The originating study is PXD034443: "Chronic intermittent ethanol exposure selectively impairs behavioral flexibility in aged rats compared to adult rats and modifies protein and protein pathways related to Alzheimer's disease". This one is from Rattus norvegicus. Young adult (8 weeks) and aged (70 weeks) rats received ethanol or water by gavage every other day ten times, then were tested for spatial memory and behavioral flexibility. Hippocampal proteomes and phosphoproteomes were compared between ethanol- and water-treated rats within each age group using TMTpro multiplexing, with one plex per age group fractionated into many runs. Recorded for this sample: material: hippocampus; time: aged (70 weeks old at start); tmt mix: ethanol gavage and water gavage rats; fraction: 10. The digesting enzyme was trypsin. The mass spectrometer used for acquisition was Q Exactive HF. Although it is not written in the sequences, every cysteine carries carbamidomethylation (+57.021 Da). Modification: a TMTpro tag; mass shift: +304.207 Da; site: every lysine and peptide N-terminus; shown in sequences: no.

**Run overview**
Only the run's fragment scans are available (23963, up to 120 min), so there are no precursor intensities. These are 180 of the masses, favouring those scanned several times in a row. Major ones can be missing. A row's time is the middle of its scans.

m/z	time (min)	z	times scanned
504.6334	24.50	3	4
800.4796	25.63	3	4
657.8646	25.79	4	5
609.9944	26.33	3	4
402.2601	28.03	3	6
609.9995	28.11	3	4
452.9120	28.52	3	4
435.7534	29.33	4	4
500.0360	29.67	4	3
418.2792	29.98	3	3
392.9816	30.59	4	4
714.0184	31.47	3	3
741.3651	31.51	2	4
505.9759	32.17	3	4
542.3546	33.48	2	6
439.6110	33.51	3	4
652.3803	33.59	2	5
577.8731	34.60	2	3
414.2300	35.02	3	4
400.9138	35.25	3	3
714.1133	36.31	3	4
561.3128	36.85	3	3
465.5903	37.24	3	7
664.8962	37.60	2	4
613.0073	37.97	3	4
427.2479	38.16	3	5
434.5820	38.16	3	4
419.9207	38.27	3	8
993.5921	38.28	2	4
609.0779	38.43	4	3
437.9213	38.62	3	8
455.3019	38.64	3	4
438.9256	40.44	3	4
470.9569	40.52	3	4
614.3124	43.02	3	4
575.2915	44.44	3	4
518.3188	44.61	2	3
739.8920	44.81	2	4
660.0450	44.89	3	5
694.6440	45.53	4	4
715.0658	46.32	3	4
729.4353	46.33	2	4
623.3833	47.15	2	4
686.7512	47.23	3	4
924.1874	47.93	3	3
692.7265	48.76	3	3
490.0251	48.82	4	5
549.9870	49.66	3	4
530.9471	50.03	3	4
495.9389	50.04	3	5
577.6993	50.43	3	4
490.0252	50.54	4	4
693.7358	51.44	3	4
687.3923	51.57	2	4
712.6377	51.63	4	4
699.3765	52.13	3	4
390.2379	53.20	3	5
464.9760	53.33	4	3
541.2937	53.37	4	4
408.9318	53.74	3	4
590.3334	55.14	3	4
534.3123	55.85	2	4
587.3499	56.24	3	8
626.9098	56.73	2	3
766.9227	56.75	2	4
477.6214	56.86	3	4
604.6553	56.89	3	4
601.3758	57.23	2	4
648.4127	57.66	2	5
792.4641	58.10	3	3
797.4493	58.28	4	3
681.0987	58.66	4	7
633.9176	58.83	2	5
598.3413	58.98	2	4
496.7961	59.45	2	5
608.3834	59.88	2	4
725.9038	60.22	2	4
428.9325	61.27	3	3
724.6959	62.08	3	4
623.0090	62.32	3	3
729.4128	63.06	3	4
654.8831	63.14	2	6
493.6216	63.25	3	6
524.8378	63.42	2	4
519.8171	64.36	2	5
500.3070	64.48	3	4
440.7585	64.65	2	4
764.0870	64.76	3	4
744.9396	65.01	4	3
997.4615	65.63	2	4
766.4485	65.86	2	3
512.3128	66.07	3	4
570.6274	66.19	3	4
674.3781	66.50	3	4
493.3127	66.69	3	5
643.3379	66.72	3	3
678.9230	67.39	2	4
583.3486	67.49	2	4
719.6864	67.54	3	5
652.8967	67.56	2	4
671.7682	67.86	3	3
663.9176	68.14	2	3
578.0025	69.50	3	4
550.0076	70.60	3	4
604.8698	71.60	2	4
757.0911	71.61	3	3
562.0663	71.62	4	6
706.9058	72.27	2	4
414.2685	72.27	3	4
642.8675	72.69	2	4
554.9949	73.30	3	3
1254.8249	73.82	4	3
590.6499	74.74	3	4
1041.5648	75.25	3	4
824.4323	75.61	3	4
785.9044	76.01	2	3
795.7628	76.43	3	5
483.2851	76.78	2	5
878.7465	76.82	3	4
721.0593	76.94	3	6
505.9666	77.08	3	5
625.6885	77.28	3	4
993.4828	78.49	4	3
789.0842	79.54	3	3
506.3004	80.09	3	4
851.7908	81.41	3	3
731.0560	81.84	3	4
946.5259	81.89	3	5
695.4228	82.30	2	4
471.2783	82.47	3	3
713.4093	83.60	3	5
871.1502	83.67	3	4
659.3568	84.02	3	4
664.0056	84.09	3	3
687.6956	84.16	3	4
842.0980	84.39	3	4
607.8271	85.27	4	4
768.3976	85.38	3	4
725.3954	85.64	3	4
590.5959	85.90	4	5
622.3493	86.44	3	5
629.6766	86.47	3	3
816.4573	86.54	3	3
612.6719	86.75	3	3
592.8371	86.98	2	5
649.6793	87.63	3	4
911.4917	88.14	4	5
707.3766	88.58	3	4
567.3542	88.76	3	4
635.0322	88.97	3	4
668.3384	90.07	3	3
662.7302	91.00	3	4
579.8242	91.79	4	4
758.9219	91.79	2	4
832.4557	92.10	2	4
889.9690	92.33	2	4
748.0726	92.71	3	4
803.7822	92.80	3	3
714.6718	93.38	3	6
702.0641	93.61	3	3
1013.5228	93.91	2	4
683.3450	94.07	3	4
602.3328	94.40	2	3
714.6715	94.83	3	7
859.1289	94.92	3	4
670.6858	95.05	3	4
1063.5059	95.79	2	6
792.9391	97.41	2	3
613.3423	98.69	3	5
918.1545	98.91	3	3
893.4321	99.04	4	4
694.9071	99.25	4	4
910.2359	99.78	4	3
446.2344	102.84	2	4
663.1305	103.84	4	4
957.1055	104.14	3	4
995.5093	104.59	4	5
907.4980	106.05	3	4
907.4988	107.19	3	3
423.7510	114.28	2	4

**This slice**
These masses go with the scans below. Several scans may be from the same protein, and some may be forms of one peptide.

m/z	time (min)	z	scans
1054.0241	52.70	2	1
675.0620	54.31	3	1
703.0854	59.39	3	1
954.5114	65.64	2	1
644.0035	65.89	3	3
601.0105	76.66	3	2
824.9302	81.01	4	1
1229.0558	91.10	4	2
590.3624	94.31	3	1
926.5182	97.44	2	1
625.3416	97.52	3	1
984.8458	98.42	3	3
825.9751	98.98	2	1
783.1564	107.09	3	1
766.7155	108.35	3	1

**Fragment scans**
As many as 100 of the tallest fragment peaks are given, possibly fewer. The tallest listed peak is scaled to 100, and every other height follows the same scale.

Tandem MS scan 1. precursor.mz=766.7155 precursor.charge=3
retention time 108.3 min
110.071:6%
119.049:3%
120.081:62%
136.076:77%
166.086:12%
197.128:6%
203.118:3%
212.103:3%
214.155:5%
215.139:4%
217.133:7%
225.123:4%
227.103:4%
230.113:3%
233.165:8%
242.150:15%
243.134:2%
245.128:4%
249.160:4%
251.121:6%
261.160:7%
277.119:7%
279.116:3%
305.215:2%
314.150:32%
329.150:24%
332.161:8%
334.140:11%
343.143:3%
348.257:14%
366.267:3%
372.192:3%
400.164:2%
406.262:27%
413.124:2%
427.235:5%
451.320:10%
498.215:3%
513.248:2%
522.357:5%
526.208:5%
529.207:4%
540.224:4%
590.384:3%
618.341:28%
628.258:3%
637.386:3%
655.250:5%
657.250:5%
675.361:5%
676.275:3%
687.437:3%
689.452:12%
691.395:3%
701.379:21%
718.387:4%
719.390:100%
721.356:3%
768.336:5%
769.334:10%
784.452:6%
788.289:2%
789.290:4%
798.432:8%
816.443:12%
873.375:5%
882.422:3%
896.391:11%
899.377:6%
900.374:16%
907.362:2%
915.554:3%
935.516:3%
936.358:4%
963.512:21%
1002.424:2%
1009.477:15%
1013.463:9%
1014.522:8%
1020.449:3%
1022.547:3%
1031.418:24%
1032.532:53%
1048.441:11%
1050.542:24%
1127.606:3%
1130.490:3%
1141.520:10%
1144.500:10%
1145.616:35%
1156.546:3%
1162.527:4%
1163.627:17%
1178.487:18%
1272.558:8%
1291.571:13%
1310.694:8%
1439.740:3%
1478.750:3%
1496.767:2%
Rank 1: TPDTPFSLFEGMAGTIYF
Chance of being right: 99%
From: Glutathione S-transferase LANCL1 (Lancl1, Q9QX69)
Peak assignments:
- 120.081: Imm-F
- 136.076: Imm-Y
- 166.086: y1
- 197.128: int. TI-H2O
- 212.103: int. AGT-H2O
- 215.139: int. TI
- 217.133: int. PF-CO
- 230.113: int. AGT
- 233.165: int. LF-CO
- 245.128: int. PF
- 261.160: int. LF
- 277.119: int. FE
- 305.215: tag ion
- 314.150: int. PFS-H2O
- 329.150: y2
- 332.161: int. PFS
- 334.140: int. FEG
- 406.262: b1
- 618.341: b3
- 691.395: a4
- 701.379: b4-H2O
- 719.390: b4
- 721.356: int. PFSLFE
- 798.432: b5-H2O
- 816.443: b5
- 935.516: a6
- 963.512: b6
- 1022.547: a7
- 1032.532: b7-H2O
- 1050.542: b7
- 1145.616: b8-H2O
- 1163.627: b8
- 1310.694: b9
- 1439.740: b10
- 1478.750: b11-H2O
- 1496.767: b11

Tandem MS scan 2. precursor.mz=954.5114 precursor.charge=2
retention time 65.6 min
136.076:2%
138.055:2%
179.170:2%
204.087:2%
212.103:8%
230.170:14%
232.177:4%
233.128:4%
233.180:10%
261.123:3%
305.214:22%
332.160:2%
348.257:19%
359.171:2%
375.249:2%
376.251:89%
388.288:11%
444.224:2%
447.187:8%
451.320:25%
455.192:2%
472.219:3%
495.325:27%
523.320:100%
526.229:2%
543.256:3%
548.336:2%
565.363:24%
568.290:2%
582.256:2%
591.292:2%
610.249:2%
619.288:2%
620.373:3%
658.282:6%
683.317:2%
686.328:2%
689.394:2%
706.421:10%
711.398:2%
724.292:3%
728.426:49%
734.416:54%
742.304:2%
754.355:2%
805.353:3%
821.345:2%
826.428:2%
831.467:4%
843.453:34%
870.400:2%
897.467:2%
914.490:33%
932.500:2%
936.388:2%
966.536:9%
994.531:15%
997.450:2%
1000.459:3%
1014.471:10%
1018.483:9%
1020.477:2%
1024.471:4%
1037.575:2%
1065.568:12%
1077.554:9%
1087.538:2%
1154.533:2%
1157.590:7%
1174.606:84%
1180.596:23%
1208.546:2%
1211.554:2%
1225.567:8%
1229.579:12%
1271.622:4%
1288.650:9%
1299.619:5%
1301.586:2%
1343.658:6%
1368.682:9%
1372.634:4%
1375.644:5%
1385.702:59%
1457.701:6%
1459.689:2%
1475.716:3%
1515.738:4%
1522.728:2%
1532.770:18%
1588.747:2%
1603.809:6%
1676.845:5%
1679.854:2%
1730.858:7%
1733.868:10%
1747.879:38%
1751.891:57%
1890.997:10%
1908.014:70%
Rank 1: AFPNPYADYNK
Chance of being right: 99%
From: Glutathione S-transferase LANCL1 (Lancl1, Q9QX69)
Peak assignments:
- 136.076: Imm-Y
- 212.103: int. PN
- 233.128: int. PY-CO
- 261.123: int. PY
- 305.214: tag ion
- 332.160: int. PYA
- 348.257: a1
- 359.171: int. FPN
- 376.251: b1
- 447.187: int. PYAD
- 451.320: y1
- 472.219: int. PNPY
- 495.325: a2
- 523.320: b2
- 543.256: int. PNPYA
- 548.336: y2-NH3
- 565.363: y2
- 610.249: int. PYADY
- 620.373: b3
- 658.282: int. PNPYAD
- 706.421: a4
- 711.398: y3-NH3
- 724.292: int. PYADYN
- 728.426: y3
- 734.416: b4
- 826.428: y4-NH3
- 831.467: b5
- 843.453: y4
- 897.467: y5-NH3
- 914.490: y5
- 966.536: a6
- 994.531: b6
- 1037.575: a7
- 1065.568: b7
- 1077.554: y6
- 1157.590: y7-NH3
- 1174.606: y7
- 1180.596: b8
- 1271.622: y8-NH3
- 1288.650: y8
- 1343.658: b9
- 1368.682: y9-NH3
- 1385.702: y9
- 1457.701: b10
- 1515.738: y10-NH3
- 1532.770: y10
- 1908.014: prec

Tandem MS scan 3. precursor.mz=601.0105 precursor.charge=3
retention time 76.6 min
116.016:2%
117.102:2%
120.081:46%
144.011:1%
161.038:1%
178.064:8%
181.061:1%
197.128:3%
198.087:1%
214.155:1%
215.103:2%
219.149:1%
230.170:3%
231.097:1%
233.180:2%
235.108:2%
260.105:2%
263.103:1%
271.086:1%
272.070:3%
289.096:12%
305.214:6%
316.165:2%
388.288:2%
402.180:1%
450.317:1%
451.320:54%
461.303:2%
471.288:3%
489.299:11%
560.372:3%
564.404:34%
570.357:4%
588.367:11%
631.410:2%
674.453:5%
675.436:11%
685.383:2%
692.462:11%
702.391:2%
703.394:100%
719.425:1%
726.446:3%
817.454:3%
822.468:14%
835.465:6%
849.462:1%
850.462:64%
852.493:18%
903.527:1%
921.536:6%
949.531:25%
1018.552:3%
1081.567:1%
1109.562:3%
Rank 1: PSVDFVCQLK
Chance of being right: 99%
From: Glutathione S-transferase LANCL1 (Lancl1, Q9QX69)
Peak assignments:
- 120.081: Imm-F
- 215.103: int. VD
- 235.108: int. DF-CO
- 260.105: int. VC
- 263.103: int. DF
- 289.096: int. CQ
- 305.214: tag ion
- 402.180: int. CQL
- 451.320: y1
- 461.303: a2
- 471.288: b2-H2O
- 489.299: b2
- 560.372: a3
- 564.404: y2
- 570.357: b3-H2O
- 588.367: b3
- 674.453: y3-H2O
- 675.436: y3-NH3
- 685.383: b4-H2O
- 692.462: y3
- 703.394: b4
- 822.468: a5
- 835.465: y4-NH3
- 850.462: b5
- 852.493: y4
- 921.536: a6
- 949.531: b6
- 1081.567: a7
- 1109.562: b7

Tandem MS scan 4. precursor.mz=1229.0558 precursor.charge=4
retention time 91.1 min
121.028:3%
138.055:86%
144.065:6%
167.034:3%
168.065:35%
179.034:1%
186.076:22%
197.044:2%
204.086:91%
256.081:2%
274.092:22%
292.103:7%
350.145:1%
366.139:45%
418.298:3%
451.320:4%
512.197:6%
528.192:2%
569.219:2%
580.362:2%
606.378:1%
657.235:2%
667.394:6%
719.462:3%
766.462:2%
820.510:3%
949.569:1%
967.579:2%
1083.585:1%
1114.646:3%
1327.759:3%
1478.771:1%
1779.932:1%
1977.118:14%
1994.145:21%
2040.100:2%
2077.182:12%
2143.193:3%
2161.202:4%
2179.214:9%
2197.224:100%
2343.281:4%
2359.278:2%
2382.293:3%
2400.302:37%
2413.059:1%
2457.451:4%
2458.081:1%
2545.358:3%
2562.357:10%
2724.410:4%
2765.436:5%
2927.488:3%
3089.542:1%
Rank 1: ISTLTFFN(+2919.04)VSEK
Chance of being right: 90%
From: Opioid-binding protein/cell adhesion molecule (Opcml, P32736)
Peak assignments:
- 138.055: HexNAc fragment oxonium
- 144.065: HexNAc fragment oxonium
- 168.065: HexNAc-2H2O oxonium
- 186.076: HexNAc-H2O oxonium
- 204.086: HexNAc oxonium
- 274.092: NeuAc-H2O oxonium
- 292.103: NeuAc oxonium
- 366.139: HexHexNAc oxonium
- 418.298: b1
- 451.320: y1
- 512.197: HexHexNAcFuc oxonium
- 528.192: Hex2HexNAc oxonium
- 580.362: y2
- 606.378: b3
- 657.235: HexHexNAcNeuAc oxonium
- 667.394: y3
- 719.462: b4
- 766.462: y4
- 820.510: b5
- 949.569: b6-H2O
- 967.579: b6
- 1114.646: b7
- 1327.759: b9
- 1994.145: Y0
- 2197.224: Y1
- 2343.281: Y1+Fuc
- 2400.302: Y2
- 2562.357: Y3
- 2724.410: Y4

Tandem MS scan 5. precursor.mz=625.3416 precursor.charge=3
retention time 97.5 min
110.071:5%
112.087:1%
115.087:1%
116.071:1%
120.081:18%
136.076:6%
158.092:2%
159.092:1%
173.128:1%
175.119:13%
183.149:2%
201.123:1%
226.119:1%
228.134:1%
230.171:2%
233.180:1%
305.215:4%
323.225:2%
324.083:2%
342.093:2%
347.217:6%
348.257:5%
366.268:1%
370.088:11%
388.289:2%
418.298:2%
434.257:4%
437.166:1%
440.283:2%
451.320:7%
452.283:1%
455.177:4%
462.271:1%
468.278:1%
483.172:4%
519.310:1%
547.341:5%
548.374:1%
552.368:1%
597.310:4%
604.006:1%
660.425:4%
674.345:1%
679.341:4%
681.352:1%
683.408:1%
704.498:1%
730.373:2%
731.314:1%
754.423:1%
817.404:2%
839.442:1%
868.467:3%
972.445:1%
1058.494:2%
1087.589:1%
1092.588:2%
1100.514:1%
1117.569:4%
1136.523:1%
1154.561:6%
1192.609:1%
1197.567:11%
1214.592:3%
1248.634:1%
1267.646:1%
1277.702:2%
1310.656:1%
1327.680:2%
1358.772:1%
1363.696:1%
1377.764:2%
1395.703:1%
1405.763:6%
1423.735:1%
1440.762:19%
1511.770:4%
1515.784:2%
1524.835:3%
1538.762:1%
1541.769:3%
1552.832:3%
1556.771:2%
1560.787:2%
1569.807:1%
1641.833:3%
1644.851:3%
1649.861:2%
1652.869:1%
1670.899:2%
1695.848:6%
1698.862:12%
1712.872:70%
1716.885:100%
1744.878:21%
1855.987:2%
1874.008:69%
Rank 1: ELLPQQLEQFFR with a sodium ion in place of a proton (+21.982 Da) (unlocalised)
Chance of being right: 90%
From: carbonic anhydrase (Ca14, A0A8I6AHH2)
Peak assignments:
- 112.087: Imm-R-NH3
- 120.081: Imm-F
- 158.092: y1-NH3
- 175.119: y1
- 305.215: tag ion
- 434.257: b1
- 547.341: b2
- 597.310: y4
- 660.425: b3
- 731.314: y5-NH3
- 1100.514: y8-NH3
- 1197.567: y9-NH3
- 1214.592: y9
- 1277.702: b8
- 1310.656: y10-NH3
- 1327.680: y10
- 1377.764: a9
- 1405.763: b9
- 1423.735: y11-NH3
- 1440.762: y11
- 1524.835: a10
- 1552.832: b10
- 1874.008: prec

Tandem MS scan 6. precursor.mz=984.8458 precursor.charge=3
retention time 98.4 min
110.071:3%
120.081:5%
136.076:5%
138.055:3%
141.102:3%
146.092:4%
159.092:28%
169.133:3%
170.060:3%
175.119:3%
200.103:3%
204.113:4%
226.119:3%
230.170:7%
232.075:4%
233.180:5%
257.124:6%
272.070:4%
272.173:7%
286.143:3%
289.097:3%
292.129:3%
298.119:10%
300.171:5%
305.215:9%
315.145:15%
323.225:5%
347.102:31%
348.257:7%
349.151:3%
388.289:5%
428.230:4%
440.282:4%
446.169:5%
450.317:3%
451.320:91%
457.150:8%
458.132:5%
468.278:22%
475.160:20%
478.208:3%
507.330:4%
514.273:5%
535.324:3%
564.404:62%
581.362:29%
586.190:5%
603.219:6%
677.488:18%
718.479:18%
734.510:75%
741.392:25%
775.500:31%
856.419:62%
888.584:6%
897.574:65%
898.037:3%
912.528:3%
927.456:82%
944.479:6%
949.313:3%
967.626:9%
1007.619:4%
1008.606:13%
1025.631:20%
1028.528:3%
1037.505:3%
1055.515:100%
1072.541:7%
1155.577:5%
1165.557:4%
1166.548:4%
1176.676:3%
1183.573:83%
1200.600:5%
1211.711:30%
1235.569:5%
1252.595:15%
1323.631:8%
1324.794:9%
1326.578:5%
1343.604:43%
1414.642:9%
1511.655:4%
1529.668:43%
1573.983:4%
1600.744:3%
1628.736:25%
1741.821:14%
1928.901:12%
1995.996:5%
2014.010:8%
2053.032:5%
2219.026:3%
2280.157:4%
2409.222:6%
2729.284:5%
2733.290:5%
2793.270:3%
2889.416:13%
Rank 1: YLCDAQQCADVIWQYGLLK
Chance of being right: 99%
From: Glutathione S-transferase LANCL1 (Lancl1, Q9QX69)
Peak assignments:
- 136.076: Imm-Y
- 159.092: Imm-W
- 200.103: int. AQ
- 232.075: int. CA
- 257.124: int. QQ
- 289.097: int. QC
- 292.129: int. QY
- 300.171: int. IW
- 305.215: tag ion
- 315.145: int. WQ
- 347.102: int. CDA
- 349.151: int. QYG
- 428.230: int. IWQ
- 440.282: a1
- 446.169: int. CADV
- 451.320: y1
- 468.278: b1
- 475.160: int. CDAQ
- 478.208: int. WQY
- 564.404: y2
- 581.362: b2
- 677.488: y3
- 734.510: y4
- 741.392: b3
- 856.419: b4
- 897.574: y5
- 927.456: b5
- 1008.606: y6-NH3
- 1025.631: y6
- 1037.505: b6-H2O
- 1055.515: b6
- 1155.577: a7
- 1165.557: b7-H2O
- 1166.548: b7-NH3
- 1183.573: b7
- 1211.711: y7
- 1324.794: y8
- 1326.578: b8-NH3
- 1343.604: b8
- 1414.642: b9
- 1511.655: b10-H2O
- 1529.668: b10
- 1600.744: a11
- 1628.736: b11
- 1741.821: b12
- 2219.026: b15

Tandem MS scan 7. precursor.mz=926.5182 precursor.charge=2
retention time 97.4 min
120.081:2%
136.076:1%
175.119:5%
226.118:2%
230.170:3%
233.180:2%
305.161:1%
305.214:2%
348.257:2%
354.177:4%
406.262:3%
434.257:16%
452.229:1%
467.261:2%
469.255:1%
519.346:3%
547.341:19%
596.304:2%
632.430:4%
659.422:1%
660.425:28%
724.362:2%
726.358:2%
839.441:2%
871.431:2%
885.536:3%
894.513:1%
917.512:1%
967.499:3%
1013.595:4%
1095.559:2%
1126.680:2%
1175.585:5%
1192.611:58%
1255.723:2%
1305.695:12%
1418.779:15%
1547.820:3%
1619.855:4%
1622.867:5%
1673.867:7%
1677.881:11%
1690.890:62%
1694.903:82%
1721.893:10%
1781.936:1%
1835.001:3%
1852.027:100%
Against scan 5, the neutral mass is about 21.98 Da lighter. The peaks in common include that scan's b1, b2, b3 and y1. Moved by the same mass: that scan's b8 to 1255.723, y9 to 1192.611, y10 to 1305.695, y11 to 1418.779.
Rank 1: ELLPQQLEQFFR
Chance of being right: 99%
From: carbonic anhydrase (Ca14, A0A8I6AHH2)
Peak assignments:
- 120.081: Imm-F
- 175.119: y1
- 305.161: y2-NH3
- 305.214: tag ion
- 354.177: int. PQQ
- 406.262: a1
- 434.257: b1
- 452.229: y3-NH3
- 467.261: int. LPQQ
- 469.255: y3
- 519.346: a2
- 547.341: b2
- 596.304: int. PQQLE
- 632.430: a3
- 660.425: b3
- 724.362: int. PQQLEQ
- 726.358: y5
- 839.441: y6
- 885.536: b5
- 917.512: prec-H2O^2
- 967.499: y7
- 1013.595: b6
- 1095.559: y8
- 1126.680: b7
- 1175.585: y9-NH3
- 1192.611: y9
- 1255.723: b8
- 1305.695: y10
- 1418.779: y11
- 1852.027: prec

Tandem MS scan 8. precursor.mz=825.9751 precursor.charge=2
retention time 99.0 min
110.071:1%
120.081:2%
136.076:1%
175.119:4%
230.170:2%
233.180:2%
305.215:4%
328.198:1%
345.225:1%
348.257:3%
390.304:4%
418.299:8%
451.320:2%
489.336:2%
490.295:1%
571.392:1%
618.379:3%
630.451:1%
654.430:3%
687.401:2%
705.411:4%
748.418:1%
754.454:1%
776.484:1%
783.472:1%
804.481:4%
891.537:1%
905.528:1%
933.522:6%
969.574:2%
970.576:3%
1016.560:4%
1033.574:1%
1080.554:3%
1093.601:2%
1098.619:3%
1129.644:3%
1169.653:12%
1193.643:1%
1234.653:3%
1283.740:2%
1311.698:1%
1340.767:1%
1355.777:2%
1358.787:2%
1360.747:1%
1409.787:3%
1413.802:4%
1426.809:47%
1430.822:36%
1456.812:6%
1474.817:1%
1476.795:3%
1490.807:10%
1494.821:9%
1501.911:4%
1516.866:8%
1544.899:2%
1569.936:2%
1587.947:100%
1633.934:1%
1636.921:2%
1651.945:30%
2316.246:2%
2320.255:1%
Rank 1: IAESVEM(+15.99)LILGR
Chance of being right: 90%
From: Solute carrier family 2, facilitated glucose transporter member 3 (Slc2a3, Q07647)
Peak assignments:
- 175.119: y1
- 305.215: tag ion
- 328.198: y3-NH3
- 345.225: y3
- 390.304: a1
- 418.299: b1
- 489.336: b2
- 571.392: y5
- 618.379: b3
- 654.430: y6-CH4SO
- 687.401: b4-H2O
- 705.411: b4
- 776.484: a5
- 783.472: y7-CH4SO
- 804.481: b5
- 905.528: a6
- 933.522: b6
- 969.574: y9-CH4SO
- 1016.560: b7-CH4SO
- 1033.574: y9
- 1080.554: b7
- 1098.619: y10-CH4SO
- 1129.644: b8-CH4SO
- 1169.653: y11-CH4SO
- 1193.643: b8

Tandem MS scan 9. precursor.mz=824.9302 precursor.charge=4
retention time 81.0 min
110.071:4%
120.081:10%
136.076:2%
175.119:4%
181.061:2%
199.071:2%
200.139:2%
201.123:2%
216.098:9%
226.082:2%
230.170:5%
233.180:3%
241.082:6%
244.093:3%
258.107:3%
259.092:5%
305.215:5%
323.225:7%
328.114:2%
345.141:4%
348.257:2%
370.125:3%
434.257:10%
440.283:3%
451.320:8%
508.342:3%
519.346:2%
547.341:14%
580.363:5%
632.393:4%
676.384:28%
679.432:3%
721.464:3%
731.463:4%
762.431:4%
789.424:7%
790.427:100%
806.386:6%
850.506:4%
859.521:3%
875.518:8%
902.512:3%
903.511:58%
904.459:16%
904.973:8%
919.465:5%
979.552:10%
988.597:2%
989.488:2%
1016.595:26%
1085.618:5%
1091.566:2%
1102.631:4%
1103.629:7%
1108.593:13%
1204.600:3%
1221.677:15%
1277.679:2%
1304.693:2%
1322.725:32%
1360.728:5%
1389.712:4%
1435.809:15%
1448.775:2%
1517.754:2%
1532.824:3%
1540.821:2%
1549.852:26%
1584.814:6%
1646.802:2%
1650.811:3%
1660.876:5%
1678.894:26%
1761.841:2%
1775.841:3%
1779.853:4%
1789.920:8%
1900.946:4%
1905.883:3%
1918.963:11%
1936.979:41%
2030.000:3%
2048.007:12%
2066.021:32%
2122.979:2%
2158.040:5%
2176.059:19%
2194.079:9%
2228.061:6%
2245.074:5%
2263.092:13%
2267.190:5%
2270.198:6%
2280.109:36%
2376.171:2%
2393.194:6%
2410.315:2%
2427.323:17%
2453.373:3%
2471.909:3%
Rank 1: ELENLLSQEEEENLTLEEENKR
Chance of being right: 99%
From: Golgin B1 (Golgb1, G3V6A8)
Peak assignments:
- 175.119: y1
- 201.123: int. LS
- 216.098: int. SQ
- 226.082: int. EN-H2O
- 241.082: int. EE-H2O
- 244.093: int. EN
- 258.107: int. QE
- 259.092: int. EE
- 305.215: tag ion
- 345.141: int. SQE
- 434.257: b1
- 519.346: a2
- 547.341: b2
- 676.384: b3
- 721.464: y3
- 762.431: a4
- 790.427: b4
- 850.506: y4
- 875.518: a5
- 903.511: b5
- 979.552: y5
- 988.597: a6
- 1016.595: b6
- 1085.618: b7-H2O
- 1091.566: y6-NH3
- 1103.629: b7
- 1108.593: y6
- 1221.677: y7
- 1322.725: y8
- 1360.728: b9
- 1435.809: y9
- 1532.824: y10-NH3
- 1549.852: y10
- 1660.876: y11-H2O
- 1678.894: y11
- 1789.920: y12-H2O
- 1918.963: y13-H2O
- 1936.979: y13
- 2048.007: y14-H2O
- 2066.021: y14
- 2176.059: y15-H2O
- 2194.079: y15
- 2263.092: y16-H2O
- 2376.171: y17-H2O

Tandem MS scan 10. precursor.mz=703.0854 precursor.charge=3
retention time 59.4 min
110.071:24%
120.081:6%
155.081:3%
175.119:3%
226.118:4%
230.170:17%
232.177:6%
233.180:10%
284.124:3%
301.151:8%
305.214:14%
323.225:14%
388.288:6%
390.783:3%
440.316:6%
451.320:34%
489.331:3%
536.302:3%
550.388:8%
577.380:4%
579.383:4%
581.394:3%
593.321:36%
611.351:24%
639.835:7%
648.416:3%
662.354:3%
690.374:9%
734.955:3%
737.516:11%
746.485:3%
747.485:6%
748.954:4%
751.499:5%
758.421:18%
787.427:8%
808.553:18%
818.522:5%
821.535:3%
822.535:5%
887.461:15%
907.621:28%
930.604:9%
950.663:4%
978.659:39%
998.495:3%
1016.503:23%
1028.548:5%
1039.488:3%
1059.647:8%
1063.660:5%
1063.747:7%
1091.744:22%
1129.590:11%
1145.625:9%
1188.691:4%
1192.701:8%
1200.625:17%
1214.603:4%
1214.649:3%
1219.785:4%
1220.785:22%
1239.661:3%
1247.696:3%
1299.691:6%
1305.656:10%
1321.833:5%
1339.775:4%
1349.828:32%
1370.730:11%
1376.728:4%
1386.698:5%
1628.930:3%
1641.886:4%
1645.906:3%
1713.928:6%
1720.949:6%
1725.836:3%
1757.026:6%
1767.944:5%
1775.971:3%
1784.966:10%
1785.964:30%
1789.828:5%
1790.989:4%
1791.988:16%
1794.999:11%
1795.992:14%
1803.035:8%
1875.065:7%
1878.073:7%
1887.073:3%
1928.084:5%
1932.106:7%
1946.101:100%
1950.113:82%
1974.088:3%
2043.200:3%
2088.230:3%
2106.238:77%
Rank 1: KAVAIEEFCK
Chance of being right: 99%
From: Palmitoyl-protein thioesterase ABHD10, mitochondrial (Abhd10, Q5I0K5)
Peak assignments:
- 120.081: Imm-F
- 305.214: tag ion
- 451.320: y1
- 611.351: y2
- 737.516: b1
- 748.954: b8^2
- 758.421: y3
- 808.553: b2
- 887.461: y4
- 907.621: b3
- 950.663: a4
- 978.659: b4
- 998.495: y5-H2O
- 1016.503: y5
- 1063.747: a5
- 1091.744: b5
- 1129.590: y6
- 1200.625: y7
- 1220.785: b6
- 1299.691: y8
- 1321.833: a7
- 1349.828: b7
- 1370.730: y9

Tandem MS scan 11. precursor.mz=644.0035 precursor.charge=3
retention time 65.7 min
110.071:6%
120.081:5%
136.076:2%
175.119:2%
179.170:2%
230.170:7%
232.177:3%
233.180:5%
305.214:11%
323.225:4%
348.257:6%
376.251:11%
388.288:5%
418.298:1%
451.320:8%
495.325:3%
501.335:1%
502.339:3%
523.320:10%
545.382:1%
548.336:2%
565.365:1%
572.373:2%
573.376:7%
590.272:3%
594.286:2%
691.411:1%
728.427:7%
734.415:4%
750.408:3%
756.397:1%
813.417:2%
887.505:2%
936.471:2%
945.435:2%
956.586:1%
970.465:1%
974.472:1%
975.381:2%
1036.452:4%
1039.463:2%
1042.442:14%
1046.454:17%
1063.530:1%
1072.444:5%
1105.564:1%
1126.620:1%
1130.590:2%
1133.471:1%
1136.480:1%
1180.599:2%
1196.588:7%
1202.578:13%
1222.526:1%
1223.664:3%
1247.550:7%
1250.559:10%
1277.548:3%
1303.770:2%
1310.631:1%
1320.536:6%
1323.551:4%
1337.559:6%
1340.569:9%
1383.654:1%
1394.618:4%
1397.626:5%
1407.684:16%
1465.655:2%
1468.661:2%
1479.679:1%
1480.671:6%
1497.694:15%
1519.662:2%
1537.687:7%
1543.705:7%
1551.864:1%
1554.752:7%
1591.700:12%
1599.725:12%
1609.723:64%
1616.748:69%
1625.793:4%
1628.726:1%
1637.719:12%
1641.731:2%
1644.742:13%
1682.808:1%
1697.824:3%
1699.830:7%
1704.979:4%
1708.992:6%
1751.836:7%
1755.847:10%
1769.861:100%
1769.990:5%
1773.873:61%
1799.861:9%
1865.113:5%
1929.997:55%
Rank 1: AFPNPYADYNK with a sodium ion in place of a proton (+21.982 Da); the site is not settled
Chance of being right: 40%
From: Glutathione S-transferase LANCL1 (Lancl1, Q9QX69), if the peptide is right
Peak assignments:
- 120.081: Imm-F
- 136.076: Imm-Y
- 305.214: tag ion
- 348.257: a1
- 376.251: b1
- 451.320: y1
- 495.325: a2
- 523.320: b2
- 548.336: y2-NH3
- 565.365: y2
- 728.427: y3
- 734.415: b4
- 936.471: y5
- 1196.588: y7
- 1202.578: b8
- 1310.631: y8
- 1407.684: y9
- 1479.679: b10
- 1554.752: y10
- 1929.997: prec

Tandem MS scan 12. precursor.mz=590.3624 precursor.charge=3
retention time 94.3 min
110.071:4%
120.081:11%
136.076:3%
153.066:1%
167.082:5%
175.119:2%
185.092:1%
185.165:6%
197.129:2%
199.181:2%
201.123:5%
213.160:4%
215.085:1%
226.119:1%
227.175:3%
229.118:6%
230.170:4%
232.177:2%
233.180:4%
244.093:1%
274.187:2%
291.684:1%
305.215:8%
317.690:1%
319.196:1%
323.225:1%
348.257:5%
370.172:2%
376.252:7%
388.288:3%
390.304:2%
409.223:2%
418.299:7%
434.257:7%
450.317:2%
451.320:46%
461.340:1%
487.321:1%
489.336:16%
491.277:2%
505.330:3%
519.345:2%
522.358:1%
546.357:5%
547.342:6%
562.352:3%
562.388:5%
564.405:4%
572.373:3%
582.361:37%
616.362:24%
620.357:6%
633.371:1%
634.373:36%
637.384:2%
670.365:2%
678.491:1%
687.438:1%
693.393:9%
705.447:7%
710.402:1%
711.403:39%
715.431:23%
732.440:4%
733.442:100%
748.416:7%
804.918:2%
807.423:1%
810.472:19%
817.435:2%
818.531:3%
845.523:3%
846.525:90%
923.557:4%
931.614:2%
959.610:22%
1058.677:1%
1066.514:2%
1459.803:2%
Rank 1: ELSVLLVEMK
Chance of being right: 99%
From: Golgin B1 (Golgb1, G3V6A8)
Peak assignments:
- 185.165: int. VL-CO
- 199.181: int. LL-CO
- 201.123: int. LS
- 213.160: int. VL
- 227.175: int. LL
- 229.118: int. VE
- 291.684: y2^2
- 305.215: tag ion
- 434.257: b1
- 451.320: y1
- 519.345: a2
- 547.342: b2
- 582.361: y2
- 616.362: b3-H2O
- 634.373: b3
- 693.393: y3-H2O
- 705.447: a4
- 711.403: y3
- 715.431: b4-H2O
- 733.442: b4
- 810.472: y4
- 818.531: a5
- 846.525: b5
- 923.557: y5
- 931.614: a6
- 959.610: b6
- 1058.677: b7

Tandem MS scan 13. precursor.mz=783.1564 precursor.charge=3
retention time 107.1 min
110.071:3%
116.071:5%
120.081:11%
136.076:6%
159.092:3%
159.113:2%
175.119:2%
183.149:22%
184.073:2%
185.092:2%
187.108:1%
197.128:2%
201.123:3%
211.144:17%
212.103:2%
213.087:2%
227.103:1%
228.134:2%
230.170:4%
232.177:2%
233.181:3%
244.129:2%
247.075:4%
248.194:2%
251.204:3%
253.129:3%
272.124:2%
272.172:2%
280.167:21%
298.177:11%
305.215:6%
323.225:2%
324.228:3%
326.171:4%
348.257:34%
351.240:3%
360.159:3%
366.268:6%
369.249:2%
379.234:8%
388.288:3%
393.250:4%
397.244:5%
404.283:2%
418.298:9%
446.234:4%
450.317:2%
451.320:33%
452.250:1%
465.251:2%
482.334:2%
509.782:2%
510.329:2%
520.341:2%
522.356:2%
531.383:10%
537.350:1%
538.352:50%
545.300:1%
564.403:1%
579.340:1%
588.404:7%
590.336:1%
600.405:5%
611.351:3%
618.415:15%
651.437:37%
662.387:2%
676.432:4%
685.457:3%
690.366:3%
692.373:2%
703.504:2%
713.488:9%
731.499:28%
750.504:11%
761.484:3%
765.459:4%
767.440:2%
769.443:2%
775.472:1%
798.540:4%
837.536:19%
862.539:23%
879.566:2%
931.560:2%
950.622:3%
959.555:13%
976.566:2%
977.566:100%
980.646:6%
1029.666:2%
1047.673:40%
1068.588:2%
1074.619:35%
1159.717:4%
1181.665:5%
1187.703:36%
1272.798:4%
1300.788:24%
Rank 1: LLSLMDPLLPLSVLSK
Chance of being right: 99%
From: Hormone-sensitive lipase (Lipe, P15304)
Peak assignments:
- 159.113: int. SV-CO
- 183.149: int. PL-CO
- 185.092: int. DP-CO
- 187.108: int. SV
- 201.123: int. LS
- 211.144: int. PL
- 213.087: int. DP
- 247.075: int. MD
- 280.167: int. PLS-H2O
- 298.177: int. PLS
- 305.215: tag ion
- 324.228: int. PLL
- 326.171: int. DPL
- 360.159: int. LMD
- 397.244: int. PLSV
- 418.298: b1
- 451.320: y1
- 510.329: int. PLSVL
- 520.341: y2-H2O
- 531.383: b2
- 538.352: y2
- 600.405: b3-H2O
- 618.415: b3
- 651.437: y3
- 703.504: a4
- 713.488: b4-H2O
- 731.499: b4
- 750.504: y4
- 837.536: y5
- 862.539: b5
- 950.622: y6
- 959.555: b6-H2O
- 977.566: b6
- 1029.666: y7-H2O
- 1047.673: y7
- 1074.619: b7
- 1187.703: b8
- 1272.798: a9
- 1300.788: b9

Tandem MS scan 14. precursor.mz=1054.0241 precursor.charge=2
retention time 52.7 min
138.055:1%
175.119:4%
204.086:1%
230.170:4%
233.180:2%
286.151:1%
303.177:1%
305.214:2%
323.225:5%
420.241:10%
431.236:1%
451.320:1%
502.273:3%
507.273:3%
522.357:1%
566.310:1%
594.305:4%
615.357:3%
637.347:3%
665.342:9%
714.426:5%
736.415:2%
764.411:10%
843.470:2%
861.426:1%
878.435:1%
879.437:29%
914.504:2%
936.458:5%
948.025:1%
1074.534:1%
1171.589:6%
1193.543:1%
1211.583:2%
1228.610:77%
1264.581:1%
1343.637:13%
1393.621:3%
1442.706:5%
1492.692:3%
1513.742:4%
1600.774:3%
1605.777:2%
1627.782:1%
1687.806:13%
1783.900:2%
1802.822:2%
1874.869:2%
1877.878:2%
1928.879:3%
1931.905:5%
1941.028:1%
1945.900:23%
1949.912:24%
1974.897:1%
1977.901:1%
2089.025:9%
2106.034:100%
Rank 1: DSSAVDGPCAEVLAQQR
Chance of being right: 99%
From: RAS protein activator like 1 (Rasal1, D3ZHY9)
Peak assignments:
- 175.119: y1
- 286.151: y2-NH3
- 303.177: y2
- 305.214: tag ion
- 420.241: b1
- 431.236: y3
- 502.273: y4
- 507.273: b2
- 566.310: a3
- 594.305: b3
- 615.357: y5
- 637.347: a4
- 665.342: b4
- 714.426: y6
- 736.415: a5
- 764.411: b5
- 843.470: y7
- 861.426: b6-H2O
- 879.437: b6
- 914.504: y8
- 936.458: b7
- 1074.534: y9
- 1171.589: y10
- 1193.543: b9
- 1211.583: y11-NH3
- 1228.610: y11
- 1264.581: b10
- 1343.637: y12
- 1393.621: b11
- 1442.706: y13
- 1492.692: b12
- 1513.742: y14
- 1600.774: y15
- 1605.777: b13
- 1687.806: y16

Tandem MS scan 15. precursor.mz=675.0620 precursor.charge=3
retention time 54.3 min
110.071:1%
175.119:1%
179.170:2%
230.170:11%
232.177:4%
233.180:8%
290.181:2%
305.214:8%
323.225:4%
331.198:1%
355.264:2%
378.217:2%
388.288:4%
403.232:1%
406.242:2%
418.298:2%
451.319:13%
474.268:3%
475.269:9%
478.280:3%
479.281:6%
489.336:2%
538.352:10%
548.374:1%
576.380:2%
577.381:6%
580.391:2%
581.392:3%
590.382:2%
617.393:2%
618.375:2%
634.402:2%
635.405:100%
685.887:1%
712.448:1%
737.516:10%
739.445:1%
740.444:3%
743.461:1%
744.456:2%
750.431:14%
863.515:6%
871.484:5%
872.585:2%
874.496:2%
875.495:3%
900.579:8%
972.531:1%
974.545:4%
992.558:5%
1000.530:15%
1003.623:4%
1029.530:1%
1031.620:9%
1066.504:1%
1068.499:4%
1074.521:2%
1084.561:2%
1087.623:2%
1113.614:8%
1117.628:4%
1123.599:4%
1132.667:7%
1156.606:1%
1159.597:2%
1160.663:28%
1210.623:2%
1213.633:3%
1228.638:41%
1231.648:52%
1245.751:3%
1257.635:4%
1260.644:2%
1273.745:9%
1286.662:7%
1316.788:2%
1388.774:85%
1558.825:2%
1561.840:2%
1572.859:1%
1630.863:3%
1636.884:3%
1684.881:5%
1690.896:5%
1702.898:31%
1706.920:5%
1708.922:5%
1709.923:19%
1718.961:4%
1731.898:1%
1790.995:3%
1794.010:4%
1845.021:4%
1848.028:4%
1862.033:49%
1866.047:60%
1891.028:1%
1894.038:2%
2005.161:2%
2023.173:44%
Rank 1: KYMELDPSK
Chance of being right: 99%
From: RAS protein activator like 1 (Rasal1, D3ZHY9)
Peak assignments:
- 305.214: tag ion
- 451.319: y1
- 538.352: y2
- 617.393: y3-H2O
- 618.375: y3-NH3
- 635.405: y3
- 685.887: b6-H2O^2
- 737.516: b1
- 750.431: y4
- 863.515: y5
- 872.585: a2
- 900.579: b2
- 974.545: y6-H2O
- 992.558: y6
- 1003.623: a3
- 1031.620: b3
- 1123.599: y7
- 1132.667: a4
- 1160.663: b4
- 1245.751: a5
- 1273.745: b5
- 1286.662: y8
- 1388.774: b6
- 1572.859: b8
- 2023.173: prec

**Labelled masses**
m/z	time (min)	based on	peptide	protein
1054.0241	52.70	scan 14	DSSAVDGPCAEVLAQQR	Rasal1
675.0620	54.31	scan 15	KYMELDPSK	Rasal1
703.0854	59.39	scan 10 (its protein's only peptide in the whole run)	KAVAIEEFCK	Abhd10 (rests on one peptide)
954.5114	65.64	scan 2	AFPNPYADYNK	Lancl1
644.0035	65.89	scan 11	AFPNPYADYNK + a sodium ion in place of a proton (+21.982 Da) (site open) (only a guess)	Lancl1, if the peptide is right
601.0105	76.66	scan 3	PSVDFVCQLK	Lancl1
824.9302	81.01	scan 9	ELENLLSQEEEENLTLEEENKR	Golgb1
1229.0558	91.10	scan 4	ISTLTFFN(+2919.04)VSEK	Opcml
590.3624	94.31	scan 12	ELSVLLVEMK	Golgb1
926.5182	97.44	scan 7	ELLPQQLEQFFR	Ca14
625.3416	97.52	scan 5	ELLPQQLEQFFR with a sodium ion in place of a proton (+21.982 Da) (unlocalised)	Ca14
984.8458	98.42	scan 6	YLCDAQQCADVIWQYGLLK	Lancl1
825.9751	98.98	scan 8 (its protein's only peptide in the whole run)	IAESVEM(+15.99)LILGR	Slc2a3 (rests on one peptide)
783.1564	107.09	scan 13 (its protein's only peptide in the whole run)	LLSLMDPLLPLSVLSK	Lipe (rests on one peptide)
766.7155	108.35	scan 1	TPDTPFSLFEGMAGTIYF	Lancl1

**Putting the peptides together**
- Scans 1, 2, 3 and 6: 4 peptides of Glutathione S-transferase LANCL1 (Lancl1, Q9QX69). These scans cover residues 5-15, 246-255, 298-316 and 365-382 of its 399 residues. Scan 11 may belong here too.
- Scans 9 and 12: 2 peptides of Golgin B1 (Golgb1, G3V6A8). These scans cover residues 559-568 and 2389-2410 of its 3228 residues.
- Scans 14 and 15: 2 peptides of RAS protein activator like 1 (Rasal1, D3ZHY9). These scans cover residues 378-386 and 761-777 of its 801 residues.